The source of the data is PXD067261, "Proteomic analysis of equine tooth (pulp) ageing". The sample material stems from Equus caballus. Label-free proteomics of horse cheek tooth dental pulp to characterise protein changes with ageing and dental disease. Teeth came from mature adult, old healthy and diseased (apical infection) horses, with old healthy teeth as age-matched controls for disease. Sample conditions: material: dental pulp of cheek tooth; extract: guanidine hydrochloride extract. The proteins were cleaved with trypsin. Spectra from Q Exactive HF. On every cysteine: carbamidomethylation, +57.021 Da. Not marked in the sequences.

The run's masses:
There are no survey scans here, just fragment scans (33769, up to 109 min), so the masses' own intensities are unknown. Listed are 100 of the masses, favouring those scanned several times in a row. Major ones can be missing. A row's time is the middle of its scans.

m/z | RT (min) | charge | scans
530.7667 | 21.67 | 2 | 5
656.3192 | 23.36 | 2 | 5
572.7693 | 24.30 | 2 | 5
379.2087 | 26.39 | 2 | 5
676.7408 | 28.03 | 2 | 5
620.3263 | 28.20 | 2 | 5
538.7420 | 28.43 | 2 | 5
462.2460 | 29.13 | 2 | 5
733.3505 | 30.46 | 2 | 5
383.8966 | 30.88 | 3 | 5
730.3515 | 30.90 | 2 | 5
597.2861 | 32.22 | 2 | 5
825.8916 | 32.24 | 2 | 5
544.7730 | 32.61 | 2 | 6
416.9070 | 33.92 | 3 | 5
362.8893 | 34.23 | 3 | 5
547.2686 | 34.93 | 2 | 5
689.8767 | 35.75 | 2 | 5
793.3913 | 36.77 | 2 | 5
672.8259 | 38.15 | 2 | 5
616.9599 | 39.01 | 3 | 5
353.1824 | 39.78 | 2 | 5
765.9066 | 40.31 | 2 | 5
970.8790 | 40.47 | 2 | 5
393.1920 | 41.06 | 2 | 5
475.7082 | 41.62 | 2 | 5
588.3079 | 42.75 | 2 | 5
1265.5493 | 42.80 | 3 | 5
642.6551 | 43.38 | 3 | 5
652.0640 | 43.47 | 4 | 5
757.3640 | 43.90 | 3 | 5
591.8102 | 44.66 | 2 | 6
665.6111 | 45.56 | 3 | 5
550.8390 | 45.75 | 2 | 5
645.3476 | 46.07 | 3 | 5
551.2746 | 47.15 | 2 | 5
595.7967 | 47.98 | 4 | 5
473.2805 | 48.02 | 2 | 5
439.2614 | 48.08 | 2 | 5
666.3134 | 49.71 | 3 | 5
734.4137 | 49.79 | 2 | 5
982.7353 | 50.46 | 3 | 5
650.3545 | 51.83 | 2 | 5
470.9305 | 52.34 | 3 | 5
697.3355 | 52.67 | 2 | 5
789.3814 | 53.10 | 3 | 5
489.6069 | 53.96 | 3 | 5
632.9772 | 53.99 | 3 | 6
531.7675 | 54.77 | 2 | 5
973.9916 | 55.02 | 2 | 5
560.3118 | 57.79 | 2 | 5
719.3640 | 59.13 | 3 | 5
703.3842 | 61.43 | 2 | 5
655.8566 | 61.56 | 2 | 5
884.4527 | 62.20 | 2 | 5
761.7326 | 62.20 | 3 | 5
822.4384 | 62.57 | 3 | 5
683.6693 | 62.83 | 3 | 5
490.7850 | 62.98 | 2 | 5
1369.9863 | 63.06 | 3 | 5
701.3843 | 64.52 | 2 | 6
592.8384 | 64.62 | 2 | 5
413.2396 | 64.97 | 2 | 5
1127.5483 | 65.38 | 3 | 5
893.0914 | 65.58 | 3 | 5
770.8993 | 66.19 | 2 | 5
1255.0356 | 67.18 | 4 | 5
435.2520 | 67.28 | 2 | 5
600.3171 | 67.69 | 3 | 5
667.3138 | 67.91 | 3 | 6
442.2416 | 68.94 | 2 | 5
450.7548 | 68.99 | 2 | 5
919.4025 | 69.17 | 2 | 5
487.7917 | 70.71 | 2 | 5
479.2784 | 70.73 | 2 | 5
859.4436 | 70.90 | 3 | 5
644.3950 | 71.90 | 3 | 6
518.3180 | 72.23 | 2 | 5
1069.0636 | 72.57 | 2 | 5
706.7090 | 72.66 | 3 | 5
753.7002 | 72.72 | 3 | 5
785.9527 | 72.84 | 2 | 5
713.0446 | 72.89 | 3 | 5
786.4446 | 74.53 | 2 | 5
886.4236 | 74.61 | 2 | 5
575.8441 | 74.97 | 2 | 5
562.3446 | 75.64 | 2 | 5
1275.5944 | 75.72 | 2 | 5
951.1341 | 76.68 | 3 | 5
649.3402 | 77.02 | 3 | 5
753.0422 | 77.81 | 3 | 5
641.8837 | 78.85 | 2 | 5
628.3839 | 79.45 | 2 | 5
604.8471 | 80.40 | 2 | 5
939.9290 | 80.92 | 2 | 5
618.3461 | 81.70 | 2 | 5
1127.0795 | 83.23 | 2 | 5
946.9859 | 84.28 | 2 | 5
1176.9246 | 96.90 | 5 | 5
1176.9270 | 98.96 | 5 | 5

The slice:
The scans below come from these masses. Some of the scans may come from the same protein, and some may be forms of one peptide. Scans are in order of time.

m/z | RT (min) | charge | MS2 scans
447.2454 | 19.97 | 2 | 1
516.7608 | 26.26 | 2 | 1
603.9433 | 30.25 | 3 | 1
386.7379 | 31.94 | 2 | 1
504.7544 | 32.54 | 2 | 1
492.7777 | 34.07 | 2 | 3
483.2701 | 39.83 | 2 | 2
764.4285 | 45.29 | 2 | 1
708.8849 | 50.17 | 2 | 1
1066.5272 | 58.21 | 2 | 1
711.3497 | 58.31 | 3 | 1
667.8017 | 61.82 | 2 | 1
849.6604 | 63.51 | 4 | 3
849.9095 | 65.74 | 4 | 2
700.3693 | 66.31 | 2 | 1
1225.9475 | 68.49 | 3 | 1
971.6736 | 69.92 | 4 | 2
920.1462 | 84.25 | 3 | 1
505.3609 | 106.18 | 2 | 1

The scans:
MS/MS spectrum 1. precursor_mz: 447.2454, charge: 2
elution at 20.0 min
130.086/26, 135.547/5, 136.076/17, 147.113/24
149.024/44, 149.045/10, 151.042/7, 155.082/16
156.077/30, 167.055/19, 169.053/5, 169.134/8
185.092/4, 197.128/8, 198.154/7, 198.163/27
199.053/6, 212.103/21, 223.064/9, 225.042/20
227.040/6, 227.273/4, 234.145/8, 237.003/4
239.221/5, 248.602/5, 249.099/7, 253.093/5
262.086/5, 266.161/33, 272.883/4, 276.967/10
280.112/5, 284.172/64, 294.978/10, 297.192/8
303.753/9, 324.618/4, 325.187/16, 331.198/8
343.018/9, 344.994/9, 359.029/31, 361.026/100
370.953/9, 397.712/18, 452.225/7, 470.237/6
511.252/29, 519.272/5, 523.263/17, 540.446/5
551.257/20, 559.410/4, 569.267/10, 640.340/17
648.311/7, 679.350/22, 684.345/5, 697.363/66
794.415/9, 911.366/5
Top hit: VPGGLADHK
P(correct): 99%
Could also be: none
From: Decorin (DCN, O46542)
Fragment ions: y1-NH3 (130.086), y1 (147.113), a2 (169.134), b2 (197.128), PGG internal (212.103), y2-H2O (266.161), y2 (284.172), PGGL internal (325.187), y8(2+) (397.712), y4-H2O (452.225), y4 (470.237), PGGLAD internal (511.252), y6 (640.340), y7-H2O (679.350), y7 (697.363), y8 (794.415)

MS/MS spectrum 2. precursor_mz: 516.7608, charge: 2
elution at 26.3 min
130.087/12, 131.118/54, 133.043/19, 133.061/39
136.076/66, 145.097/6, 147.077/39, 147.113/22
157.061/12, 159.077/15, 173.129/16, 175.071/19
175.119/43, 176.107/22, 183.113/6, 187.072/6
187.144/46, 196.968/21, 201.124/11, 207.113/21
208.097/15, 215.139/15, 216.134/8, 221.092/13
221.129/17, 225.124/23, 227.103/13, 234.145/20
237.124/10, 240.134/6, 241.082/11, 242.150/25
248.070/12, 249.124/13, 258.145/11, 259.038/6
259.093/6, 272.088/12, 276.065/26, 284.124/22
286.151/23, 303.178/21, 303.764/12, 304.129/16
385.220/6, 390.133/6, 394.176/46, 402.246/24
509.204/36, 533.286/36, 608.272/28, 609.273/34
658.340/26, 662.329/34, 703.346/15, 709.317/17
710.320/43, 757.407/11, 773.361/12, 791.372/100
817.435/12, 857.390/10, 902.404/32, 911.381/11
Top hit: LQEEMVQR
P(correct): 99%
Could also be: none
From: Vimentin (VIM, F7B5C4)
Fragment ions: y1 (175.119), b2-NH3 (225.124), b2 (242.150), y2-NH3 (286.151), y2 (303.178), y3-NH3 (385.220), EEM internal (390.133), y3 (402.246), y4 (533.286), y5 (662.329), y6-H2O (773.361), y6 (791.372), y7-NH3 (902.404)
Probable co-eluting peptide: SSFTVDCSK/2 at m/z 515.73, with y1 (147.113), b2 (175.071), y2 (234.145), y3 (394.176), y4 (509.204), y5 (608.272), y6 (709.317)

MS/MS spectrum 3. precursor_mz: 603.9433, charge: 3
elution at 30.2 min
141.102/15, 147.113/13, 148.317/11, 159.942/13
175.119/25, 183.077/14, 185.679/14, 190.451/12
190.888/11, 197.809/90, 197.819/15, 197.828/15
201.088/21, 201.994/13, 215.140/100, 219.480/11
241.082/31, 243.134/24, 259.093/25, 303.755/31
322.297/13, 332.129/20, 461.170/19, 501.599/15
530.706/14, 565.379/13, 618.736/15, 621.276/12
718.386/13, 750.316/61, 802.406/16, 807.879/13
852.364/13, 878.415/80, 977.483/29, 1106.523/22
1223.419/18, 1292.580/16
Top hit: LEEEMAEVKEQCSAR as its M+1 isotope
P(correct): 99%
Could also be: none
From: Tenascin-N (TNN, A0A9L0RQL3)
Fragment ions: y1 (175.119), a2 (215.140), b2 (243.134), EMA internal (332.129), EEMA internal (461.170), y5 (621.276), y6 (750.316), y7 (878.415), y8 (977.483), y9 (1106.523)

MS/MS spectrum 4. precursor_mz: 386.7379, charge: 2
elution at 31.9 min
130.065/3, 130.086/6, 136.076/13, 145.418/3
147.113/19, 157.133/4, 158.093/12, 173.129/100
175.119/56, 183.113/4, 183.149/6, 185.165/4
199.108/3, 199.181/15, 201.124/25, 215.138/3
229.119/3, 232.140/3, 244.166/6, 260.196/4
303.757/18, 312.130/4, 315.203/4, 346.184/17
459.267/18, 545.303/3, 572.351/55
Top hit: SILLNGR
P(correct): 98%
Could also be: none
From: Tenascin-N (TNN, A0A9L0RQL3)
Fragment ions: y1-NH3 (158.093), a2 (173.129), y1 (175.119), b2-H2O (183.113), b2 (201.124), y2 (232.140), y3 (346.184), y4 (459.267), y5 (572.351)

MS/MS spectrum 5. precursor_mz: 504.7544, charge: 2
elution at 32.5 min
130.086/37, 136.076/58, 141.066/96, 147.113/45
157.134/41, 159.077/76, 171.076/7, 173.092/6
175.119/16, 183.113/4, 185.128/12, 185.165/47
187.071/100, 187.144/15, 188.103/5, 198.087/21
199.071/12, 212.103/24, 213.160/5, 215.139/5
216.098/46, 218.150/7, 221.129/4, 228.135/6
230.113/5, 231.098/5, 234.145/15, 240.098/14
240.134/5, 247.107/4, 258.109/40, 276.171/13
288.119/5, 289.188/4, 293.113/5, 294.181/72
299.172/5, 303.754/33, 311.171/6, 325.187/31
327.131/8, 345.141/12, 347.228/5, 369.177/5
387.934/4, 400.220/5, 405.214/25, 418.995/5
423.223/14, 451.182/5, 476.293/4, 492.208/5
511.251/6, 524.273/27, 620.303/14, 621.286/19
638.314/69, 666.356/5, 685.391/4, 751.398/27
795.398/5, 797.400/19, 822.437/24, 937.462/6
Top hit: ADAINTEFK
P(correct): 99%
Could also be: none
From: Vimentin (VIM, F7B5C4)
Fragment ions: y1-NH3 (130.086), y1 (147.113), AI-CO internal (157.134), a2 (159.077), AI internal (185.128), b2 (187.071), NT-CO internal (188.103), NT-H2O internal (198.087), NT internal (216.098), IN internal (228.135), a3 (230.113), TE internal (231.098), b3-H2O (240.098), b3 (258.109), y2-H2O (276.171), y2 (294.181), AIN internal (299.172), NTE-H2O internal (327.131), NTE internal (345.141), AINT internal (400.220), y3-H2O (405.214), y3 (423.223), NTEF internal (492.208), y4 (524.273), y5-H2O (620.303), y5-NH3 (621.286), y5 (638.314), y6 (751.398), y7 (822.437), y8 (937.462)

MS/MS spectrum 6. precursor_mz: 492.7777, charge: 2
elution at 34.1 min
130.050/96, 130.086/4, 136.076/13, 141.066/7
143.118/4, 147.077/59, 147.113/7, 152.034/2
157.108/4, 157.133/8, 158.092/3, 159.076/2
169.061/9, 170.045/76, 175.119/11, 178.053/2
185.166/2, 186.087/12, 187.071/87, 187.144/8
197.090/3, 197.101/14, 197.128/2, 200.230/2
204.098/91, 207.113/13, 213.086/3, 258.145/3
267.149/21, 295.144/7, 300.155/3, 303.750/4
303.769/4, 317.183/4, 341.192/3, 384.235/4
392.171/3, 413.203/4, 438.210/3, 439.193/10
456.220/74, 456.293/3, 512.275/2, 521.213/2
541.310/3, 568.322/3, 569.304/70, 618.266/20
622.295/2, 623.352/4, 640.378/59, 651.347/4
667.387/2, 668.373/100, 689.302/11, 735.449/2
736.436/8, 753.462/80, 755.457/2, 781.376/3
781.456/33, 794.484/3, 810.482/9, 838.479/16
Top hit: RPSDIVIGQ
P(correct): 99%
Could also be: none
From: Histidine-rich glycoprotein (hrg, A0A915VF08)
Fragment ions: y1-NH3 (130.050), y1 (147.077), y2-H2O (186.087), y2-NH3 (187.071), y2 (204.098), y3-NH3 (300.155), y3 (317.183), b3 (341.192), PSDI internal (413.203), b4-H2O (438.210), b4-NH3 (439.193), b4 (456.220), PSDIV internal (512.275), a5 (541.310), b5 (569.304), a6 (640.378), b6-NH3 (651.347), b6 (668.373), a7 (753.462), b7 (781.456), a8 (810.482), b8 (838.479)

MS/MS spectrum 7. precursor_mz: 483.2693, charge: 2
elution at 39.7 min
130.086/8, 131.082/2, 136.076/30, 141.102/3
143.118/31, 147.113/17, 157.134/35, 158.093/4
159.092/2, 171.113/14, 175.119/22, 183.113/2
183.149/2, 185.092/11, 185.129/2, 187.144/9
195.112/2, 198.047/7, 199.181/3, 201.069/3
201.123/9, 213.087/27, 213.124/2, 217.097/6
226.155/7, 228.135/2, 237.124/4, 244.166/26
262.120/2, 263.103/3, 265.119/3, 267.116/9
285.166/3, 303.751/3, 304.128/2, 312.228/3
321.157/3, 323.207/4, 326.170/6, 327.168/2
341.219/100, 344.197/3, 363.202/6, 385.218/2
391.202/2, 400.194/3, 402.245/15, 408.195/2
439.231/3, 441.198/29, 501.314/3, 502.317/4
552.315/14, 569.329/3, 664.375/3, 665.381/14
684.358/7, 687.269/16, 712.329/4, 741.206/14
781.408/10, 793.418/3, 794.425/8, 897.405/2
Top hit: ALPDIDPPK
P(correct): 99%
Could also be: none
From: Tenascin-N (TNN, A0A9L0RQL3)
Fragment ions: y1-NH3 (130.086), y1 (147.113), a2 (157.134), b2 (185.129), y2-H2O (226.155), y2 (244.166), y5(2+) (285.166), y3-H2O (323.207), LPD internal (326.170), y3 (341.219), PDID internal (441.198), y5 (569.329), y6 (684.358), y7 (781.408)

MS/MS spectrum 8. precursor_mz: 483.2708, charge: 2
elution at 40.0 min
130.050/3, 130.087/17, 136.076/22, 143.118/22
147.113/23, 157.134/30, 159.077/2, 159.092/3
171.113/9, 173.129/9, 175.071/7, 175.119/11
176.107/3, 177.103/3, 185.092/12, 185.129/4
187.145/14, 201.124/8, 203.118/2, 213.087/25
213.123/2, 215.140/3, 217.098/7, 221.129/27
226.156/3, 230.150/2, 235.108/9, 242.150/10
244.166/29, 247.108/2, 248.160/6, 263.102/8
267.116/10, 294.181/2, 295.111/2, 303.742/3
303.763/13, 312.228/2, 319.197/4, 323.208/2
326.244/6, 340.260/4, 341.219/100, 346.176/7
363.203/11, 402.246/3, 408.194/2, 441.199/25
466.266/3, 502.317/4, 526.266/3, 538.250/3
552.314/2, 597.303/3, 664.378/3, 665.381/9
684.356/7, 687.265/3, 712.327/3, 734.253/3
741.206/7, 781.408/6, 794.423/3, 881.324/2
Same precursor as scan 7 and at about the same time. Recurring here: that scan's b2, y1, y2, y3, y6 and y7.
Top hit: ALPDIDPPK
P(correct): 95%
Could also be: none
From: Tenascin-N (TNN, A0A9L0RQL3)
Fragment ions: y1-NH3 (130.087), y1 (147.113), a2 (157.134), b2 (185.129), y2-H2O (226.156), y2 (244.166), y3-H2O (323.208), y3 (341.219), PDID internal (441.199), PDIDP internal (538.250), y6 (684.356), y7 (781.408)

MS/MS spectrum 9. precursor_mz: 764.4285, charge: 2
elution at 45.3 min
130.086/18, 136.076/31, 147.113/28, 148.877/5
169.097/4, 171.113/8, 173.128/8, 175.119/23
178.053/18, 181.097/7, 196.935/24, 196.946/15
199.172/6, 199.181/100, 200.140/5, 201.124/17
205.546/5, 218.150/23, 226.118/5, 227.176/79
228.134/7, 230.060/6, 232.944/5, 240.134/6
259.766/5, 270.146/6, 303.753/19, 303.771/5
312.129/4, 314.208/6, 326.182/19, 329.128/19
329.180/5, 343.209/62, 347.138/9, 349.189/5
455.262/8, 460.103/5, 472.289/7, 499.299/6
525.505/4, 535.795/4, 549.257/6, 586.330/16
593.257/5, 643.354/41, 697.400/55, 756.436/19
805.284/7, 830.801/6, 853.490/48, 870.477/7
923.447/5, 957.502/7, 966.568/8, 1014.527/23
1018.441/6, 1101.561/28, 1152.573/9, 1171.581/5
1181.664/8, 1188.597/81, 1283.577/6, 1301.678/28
Top hit: LLISSGSNLGSGVPAR
P(correct): 75%
Could also be: none
Fragment ions: PA internal (169.097), LG internal (171.113), IS-CO internal (173.128), y1 (175.119), a2 (199.181), NL-CO internal (200.140), IS internal (201.124), b2 (227.176), NL internal (228.134), LIS internal (314.208), y3-NH3 (326.182), y3 (343.209), y5 (499.299), y6 (586.330), y7 (643.354), y8 (756.436), y9 (870.477), y10 (957.502), y11 (1014.527), y12 (1101.561), y13-NH3 (1171.581), y13 (1188.597), y14 (1301.678)

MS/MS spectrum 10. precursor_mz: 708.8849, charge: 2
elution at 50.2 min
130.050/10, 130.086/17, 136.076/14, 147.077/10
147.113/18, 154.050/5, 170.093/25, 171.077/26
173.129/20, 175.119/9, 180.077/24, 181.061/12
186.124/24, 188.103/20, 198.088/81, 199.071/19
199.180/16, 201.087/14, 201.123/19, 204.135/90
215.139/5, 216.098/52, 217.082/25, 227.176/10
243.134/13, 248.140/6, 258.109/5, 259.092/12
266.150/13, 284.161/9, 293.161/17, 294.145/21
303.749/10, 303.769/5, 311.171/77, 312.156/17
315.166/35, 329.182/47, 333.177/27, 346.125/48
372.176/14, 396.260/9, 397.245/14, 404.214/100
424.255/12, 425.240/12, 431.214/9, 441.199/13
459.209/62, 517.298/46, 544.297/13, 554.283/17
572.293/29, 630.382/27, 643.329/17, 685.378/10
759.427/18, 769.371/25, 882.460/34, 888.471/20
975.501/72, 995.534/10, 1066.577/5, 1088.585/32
Top hit: QSIISEELIAEGK
P(correct): 99%
Could also be: none
From: ADP-sugar pyrophosphatase (NUDT5, A0A9L0R751)
Fragment ions: y1-NH3 (130.086), y1 (147.113), SI-CO internal (173.129), y2-H2O (186.124), a2 (188.103), b2-H2O (198.088), b2-NH3 (199.071), II-CO internal (199.180), AE internal (201.087), SI internal (201.123), y2 (204.135), EL-CO internal (215.139), b2 (216.098), SE internal (217.082), II internal (227.176), EL internal (243.134), AEG internal (258.109), EE internal (259.092), b3-H2O (311.171), b3-NH3 (312.156), y3-H2O (315.166), b3 (329.182), y3 (333.177), SEE internal (346.125), EEL internal (372.176), y4 (404.214), b4-H2O (424.255), b4-NH3 (425.240), ISEE internal (459.209), y5 (517.298), y6 (630.382), y7 (759.427), b7-H2O (769.371), b8-H2O (882.460), y8 (888.471), y9 (975.501), b9-H2O (995.534), b10-H2O (1066.577), y10 (1088.585)

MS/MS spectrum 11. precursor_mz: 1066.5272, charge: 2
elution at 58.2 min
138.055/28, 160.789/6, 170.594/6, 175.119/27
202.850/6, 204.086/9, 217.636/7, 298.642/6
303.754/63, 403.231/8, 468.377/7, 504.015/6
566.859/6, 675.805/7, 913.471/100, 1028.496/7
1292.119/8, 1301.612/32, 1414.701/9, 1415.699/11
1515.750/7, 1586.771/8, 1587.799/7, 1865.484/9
Top hit: VTENTATISWDPVQADIDR as its M+1 isotope
P(correct): 90%
Could also be: none
From: Tenascin-N (TNN, A0A9L0RQL3)
Fragment ions: y1 (175.119), y3 (403.231), y8 (913.471), y9 (1028.496), y11 (1301.612), b13 (1414.701), b13 M+1 (1415.699), y13 (1515.750), y14 (1586.771)

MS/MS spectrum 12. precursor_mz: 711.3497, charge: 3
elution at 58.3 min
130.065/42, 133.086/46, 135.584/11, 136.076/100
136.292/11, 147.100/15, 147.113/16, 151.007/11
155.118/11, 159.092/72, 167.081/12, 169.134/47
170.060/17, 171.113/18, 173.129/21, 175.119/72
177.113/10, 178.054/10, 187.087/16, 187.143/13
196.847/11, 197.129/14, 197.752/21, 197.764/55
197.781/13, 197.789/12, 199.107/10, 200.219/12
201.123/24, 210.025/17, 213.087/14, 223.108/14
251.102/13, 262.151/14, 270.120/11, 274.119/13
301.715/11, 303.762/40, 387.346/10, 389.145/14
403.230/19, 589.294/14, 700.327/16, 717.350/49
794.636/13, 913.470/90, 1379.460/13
Top hit: VTENTATISWDPVQADIDR as its M+1 isotope
P(correct): 90%
Could also be: none
From: Tenascin-N (TNN, A0A9L0RQL3)
Fragment ions: W immonium (159.092), a2 (173.129), y1 (175.119), b2 (201.123), SWD internal (389.145), y3 (403.230), y5 (589.294), b7 (717.350), y8 (913.470)

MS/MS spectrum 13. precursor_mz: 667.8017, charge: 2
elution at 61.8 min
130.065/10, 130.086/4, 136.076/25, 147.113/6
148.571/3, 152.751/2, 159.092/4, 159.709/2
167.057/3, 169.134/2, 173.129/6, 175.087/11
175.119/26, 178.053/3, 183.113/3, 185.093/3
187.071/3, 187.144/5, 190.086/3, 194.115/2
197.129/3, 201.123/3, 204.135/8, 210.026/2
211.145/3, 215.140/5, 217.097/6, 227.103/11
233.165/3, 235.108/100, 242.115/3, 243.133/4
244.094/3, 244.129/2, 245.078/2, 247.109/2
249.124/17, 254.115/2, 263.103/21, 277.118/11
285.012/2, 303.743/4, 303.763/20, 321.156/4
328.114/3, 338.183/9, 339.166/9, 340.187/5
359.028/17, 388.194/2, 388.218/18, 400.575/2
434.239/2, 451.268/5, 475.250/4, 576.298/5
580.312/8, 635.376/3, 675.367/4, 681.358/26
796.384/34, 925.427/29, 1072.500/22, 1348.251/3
Top hit: DFFEDTELYR
P(correct): 99%
Could also be: none
From: Histidine-rich glycoprotein (hrg, A0A915VF08)
Fragment ions: Y immonium (136.076), y1 (175.119), EL-CO internal (215.140), a2 (235.108), EL internal (243.133), ED internal (245.078), FE-CO internal (249.124), b2 (263.103), FE internal (277.118), y2-NH3 (321.156), y2 (338.183), y3-NH3 (434.239), y3 (451.268), y4 (580.312), y5 (681.358), y6 (796.384), y7 (925.427), y8 (1072.500)

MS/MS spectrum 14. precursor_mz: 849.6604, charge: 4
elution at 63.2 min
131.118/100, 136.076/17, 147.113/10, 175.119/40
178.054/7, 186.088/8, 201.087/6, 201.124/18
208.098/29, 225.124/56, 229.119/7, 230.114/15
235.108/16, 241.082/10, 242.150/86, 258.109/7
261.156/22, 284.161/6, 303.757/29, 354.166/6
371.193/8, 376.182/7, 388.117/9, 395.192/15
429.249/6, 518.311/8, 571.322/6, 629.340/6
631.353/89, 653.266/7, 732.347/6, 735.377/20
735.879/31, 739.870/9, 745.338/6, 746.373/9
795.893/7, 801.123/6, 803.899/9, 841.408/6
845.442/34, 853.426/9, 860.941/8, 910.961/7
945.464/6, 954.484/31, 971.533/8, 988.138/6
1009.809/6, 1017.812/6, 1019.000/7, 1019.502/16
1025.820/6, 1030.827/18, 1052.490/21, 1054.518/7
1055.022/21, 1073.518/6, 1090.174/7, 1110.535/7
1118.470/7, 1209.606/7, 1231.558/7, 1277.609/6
Top hit: LQEEM(ox)VQREEAESTLQSFRQDVDNASLAR
P(correct): 90%
Could also be: none
From: Vimentin (VIM, F7B5C4)
Fragment ions: y1 (175.119), NA internal (186.088), EA internal (201.087), SL internal (201.124), b2-NH3 (225.124), QE-CO internal (230.114), SF internal (235.108), b2 (242.150), QE internal (258.109), b3-NH3 (354.166), b3 (371.193), y4-NH3 (429.249), y6 (631.353), y13(2+) (739.870), y7 (746.373), y14(2+) (803.899), y22(3+) (841.408), y8 (845.442), y16(2+) (910.961), y17-H2O(2+) (945.464), y17(2+) (954.484), y18(2+) (1019.000), y18(2+) M+1 (1019.502), y19(2+) (1054.518), y20-NH3(2+) (1110.535)

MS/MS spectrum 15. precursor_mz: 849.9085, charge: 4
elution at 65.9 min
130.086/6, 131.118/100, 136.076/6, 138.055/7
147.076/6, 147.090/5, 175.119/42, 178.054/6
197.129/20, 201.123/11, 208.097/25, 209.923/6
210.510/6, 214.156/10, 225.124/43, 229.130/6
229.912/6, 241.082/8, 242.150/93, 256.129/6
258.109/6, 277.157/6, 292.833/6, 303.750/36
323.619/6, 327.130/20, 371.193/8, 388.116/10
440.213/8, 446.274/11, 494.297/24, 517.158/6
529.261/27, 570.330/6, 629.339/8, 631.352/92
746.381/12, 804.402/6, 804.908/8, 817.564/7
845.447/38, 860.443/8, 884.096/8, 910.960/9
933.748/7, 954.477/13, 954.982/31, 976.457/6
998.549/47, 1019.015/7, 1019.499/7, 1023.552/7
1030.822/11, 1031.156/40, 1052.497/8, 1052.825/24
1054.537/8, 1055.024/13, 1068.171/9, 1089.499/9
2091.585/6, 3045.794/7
Top hit: LQEEM(ox)VQREEAESTLQSFRQDVDNASLAR as its M+1 isotope
P(correct): 55%
Could also be: LQEEM(ox)VQREEAESTLQSFRQ(deam)DVDNASLAR (10%); LQEEM(ox)VQREEAESTLQ(deam)SFRQDVDNASLAR (10%); LQEEM(ox)VQ(deam)REEAESTLQSFRQDVDNASLAR (5%)
From: Vimentin (VIM, F7B5C4), if the peptide is right
Fragment ions under the best match: y1 (175.119), a2 (214.156), b2-NH3 (225.124), y2-NH3 (229.130), b2 (242.150), b3 (371.193), y4 (446.274), y6 (631.352), y7 (746.381), y8 (845.447), y15(2+) (860.443), y16(2+) (910.960), y17(2+) (954.477), y17(2+) M+1 (954.982), y18(2+) (1019.015)

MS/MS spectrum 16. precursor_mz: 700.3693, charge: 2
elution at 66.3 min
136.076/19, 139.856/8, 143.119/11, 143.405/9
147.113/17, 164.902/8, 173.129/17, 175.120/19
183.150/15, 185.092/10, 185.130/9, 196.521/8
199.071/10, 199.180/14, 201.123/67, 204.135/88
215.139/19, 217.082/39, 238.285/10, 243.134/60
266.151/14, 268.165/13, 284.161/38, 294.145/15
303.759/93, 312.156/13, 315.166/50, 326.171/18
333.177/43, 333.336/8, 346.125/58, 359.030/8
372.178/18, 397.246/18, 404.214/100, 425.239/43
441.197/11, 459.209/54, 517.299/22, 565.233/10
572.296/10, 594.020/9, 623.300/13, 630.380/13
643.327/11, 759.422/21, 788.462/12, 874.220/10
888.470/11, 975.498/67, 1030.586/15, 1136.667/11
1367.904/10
Against scan 10, this peptide measures about 17.03 Da lighter. Recurring here: that scan's y2, y3, y4, y5, y6, y7, y8 and y9. Shifted by that mass: scan 10's b2 to 199.071, b3 to 312.156.
Top hit: (pyro)-QSIISEELIAEGK
P(correct): 99%
Could also be: none
From: ADP-sugar pyrophosphatase (NUDT5, A0A9L0R751)
Fragment ions: y1 (147.113), SI-CO internal (173.129), IA internal (185.130), b2 (199.071), SI internal (201.123), y2 (204.135), EL-CO internal (215.139), SE internal (217.082), EL internal (243.134), a3 (284.161), b3-H2O (294.145), b3 (312.156), y3-H2O (315.166), y3 (333.177), SEE internal (346.125), EEL internal (372.178), a4 (397.246), y4 (404.214), b4 (425.239), ISEE internal (459.209), y5 (517.299), b6-H2O (623.300), y6 (630.380), y7 (759.422), y8 (888.470), y9 (975.498)

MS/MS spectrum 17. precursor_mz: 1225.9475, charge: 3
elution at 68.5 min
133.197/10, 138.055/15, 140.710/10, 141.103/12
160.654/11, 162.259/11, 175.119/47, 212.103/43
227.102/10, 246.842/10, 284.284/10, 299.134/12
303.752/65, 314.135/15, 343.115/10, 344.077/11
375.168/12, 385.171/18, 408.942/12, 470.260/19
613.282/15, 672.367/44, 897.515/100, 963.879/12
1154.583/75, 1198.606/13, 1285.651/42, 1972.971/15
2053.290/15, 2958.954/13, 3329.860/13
Top hit: APTDIDSPQNLVTNHVTENTAAVSWDPVQAVIDR as its M+2 isotope
P(correct): 50%
Could also be: APTDIDSPQNLVTNHVTEN(deam)TAAVSWDPVQAVIDR as its M+1 isotope (5%)
The 1 Da shift has two readings: isotope or deamidation.
From: Tenascin-N (TNN, A0A9L0RQL3), if the peptide is right
Fragment ions under the best match: a2 (141.103), y1 (175.119), PTD internal (314.135), b4 (385.171), b6 (613.282), y8 (897.515), y11 (1285.651)

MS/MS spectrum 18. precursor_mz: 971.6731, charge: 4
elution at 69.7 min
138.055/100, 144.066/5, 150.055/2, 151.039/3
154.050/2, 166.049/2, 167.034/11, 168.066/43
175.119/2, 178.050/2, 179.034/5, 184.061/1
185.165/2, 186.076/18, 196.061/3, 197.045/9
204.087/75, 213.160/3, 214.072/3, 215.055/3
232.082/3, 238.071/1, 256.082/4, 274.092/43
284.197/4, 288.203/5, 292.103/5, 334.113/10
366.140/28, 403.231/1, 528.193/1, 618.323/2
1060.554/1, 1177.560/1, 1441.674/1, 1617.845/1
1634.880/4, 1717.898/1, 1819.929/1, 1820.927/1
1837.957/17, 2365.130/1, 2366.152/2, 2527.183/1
Top hit: VLAITYLNESQDLR with an N-glycan of about 2247 Da, composition not settled, taking the precursor as the M+2 isotope peak
P(correct): 90%
Could also be: none
From: Histidine-rich glycoprotein (hrg, A0A915VF08)
Fragment ions: ox HexNAc fragment (138.055), ox HexNAc fragment (144.066), ox HexNAc-2H2O (168.066), y1 (175.119), a2 (185.165), ox HexNAc-H2O (186.076), ox HexNAc (204.087), b2 (213.160), ox NeuAc-H2O (274.092), b3 (284.197), y2 (288.203), ox NeuAc (292.103), ox HexHexNAc (366.140), y3 (403.231), ox Hex2HexNAc (528.193), y5 (618.323), Y0 (1634.880), Y1 (1837.957), Y4 (2365.130), Y4 M+1 (2366.152), Y5 (2527.183)

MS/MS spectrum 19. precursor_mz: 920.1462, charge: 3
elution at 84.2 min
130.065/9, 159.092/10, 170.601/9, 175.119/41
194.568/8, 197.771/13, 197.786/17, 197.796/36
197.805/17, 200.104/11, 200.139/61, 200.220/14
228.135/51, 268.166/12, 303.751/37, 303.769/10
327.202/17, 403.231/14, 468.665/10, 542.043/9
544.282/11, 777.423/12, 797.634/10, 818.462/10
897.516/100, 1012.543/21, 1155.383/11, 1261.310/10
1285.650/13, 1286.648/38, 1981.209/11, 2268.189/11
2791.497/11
Top hit: NLVTDLVTENTATVSWDPVQAVIDR as its M+2 isotope
P(correct): 90%
Could also be: none
From: Tenascin-N (TNN, A0A9L0RQL3)
Fragment ions: W immonium (159.092), y1 (175.119), QA internal (200.104), a2 (200.139), b2 (228.135), b3 (327.202), y3 (403.231), y8 (897.516), y9 (1012.543), y11 (1285.650), y11 M+1 (1286.648)

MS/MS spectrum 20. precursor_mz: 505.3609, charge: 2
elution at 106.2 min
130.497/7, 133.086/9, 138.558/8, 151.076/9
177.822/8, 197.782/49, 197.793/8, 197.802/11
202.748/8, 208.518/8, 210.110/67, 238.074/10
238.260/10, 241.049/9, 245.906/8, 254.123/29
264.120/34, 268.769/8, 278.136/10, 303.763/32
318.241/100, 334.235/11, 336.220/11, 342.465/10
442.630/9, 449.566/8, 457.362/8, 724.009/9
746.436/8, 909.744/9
Top hit: unknown

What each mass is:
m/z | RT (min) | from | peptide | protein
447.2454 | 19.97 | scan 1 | VPGGLADHK | DCN
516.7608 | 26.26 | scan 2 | LQEEMVQR | VIM
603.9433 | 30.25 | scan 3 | LEEEMAEVKEQCSAR as its M+1 isotope | TNN
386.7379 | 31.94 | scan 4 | SILLNGR | TNN
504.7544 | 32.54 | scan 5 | ADAINTEFK | VIM
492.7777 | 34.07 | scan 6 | RPSDIVIGQ | hrg
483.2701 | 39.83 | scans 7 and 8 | ALPDIDPPK | TNN
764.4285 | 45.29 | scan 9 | LLISSGSNLGSGVPAR (uncertain) | -
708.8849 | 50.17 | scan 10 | QSIISEELIAEGK | NUDT5
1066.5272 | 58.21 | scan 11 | VTENTATISWDPVQADIDR as its M+1 isotope | TNN
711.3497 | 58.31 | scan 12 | VTENTATISWDPVQADIDR as its M+1 isotope | TNN
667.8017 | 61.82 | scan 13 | DFFEDTELYR | hrg
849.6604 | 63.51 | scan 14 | LQEEM(ox)VQREEAESTLQSFRQDVDNASLAR | VIM
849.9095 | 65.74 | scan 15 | LQEEM(ox)VQREEAESTLQSFRQDVDNASLAR as its M+1 isotope (uncertain) | VIM, if the peptide is right
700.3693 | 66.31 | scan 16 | (pyro)-QSIISEELIAEGK | NUDT5
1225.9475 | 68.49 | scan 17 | APTDIDSPQNLVTNHVTENTAAVSWDPVQAVIDR as its M+2 isotope (uncertain) | TNN, if the peptide is right
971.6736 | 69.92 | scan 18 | VLAITYLNESQDLR carrying about 2247 Da of N-glycan of unsettled composition, taking the precursor as the M+2 isotope peak | hrg
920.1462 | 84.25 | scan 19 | NLVTDLVTENTATVSWDPVQAVIDR as its M+2 isotope | TNN
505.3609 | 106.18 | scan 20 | not assigned | -

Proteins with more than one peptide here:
- Scans 2, 5 and 14: 3 peptides of Vimentin (VIM, F7B5C4). These scans cover residues 89-97 and 189-217 of its 471 residues. Scan 15 may belong here too.
- Scans 3, 4, 7, 8, 11, 12 and 19: 5 peptides of Tenascin-N (TNN, A0A9L0RQL3). These scans cover residues 157-171, 414-420, 610-628, 692-716 and 1035-1043 of its 1365 residues. Scan 17 may belong here too.
- Scans 6, 13 and 18: 3 peptides of Histidine-rich glycoprotein (hrg, A0A915VF08). These scans cover residues 99-107, 110-123 and 149-158 of its 509 residues.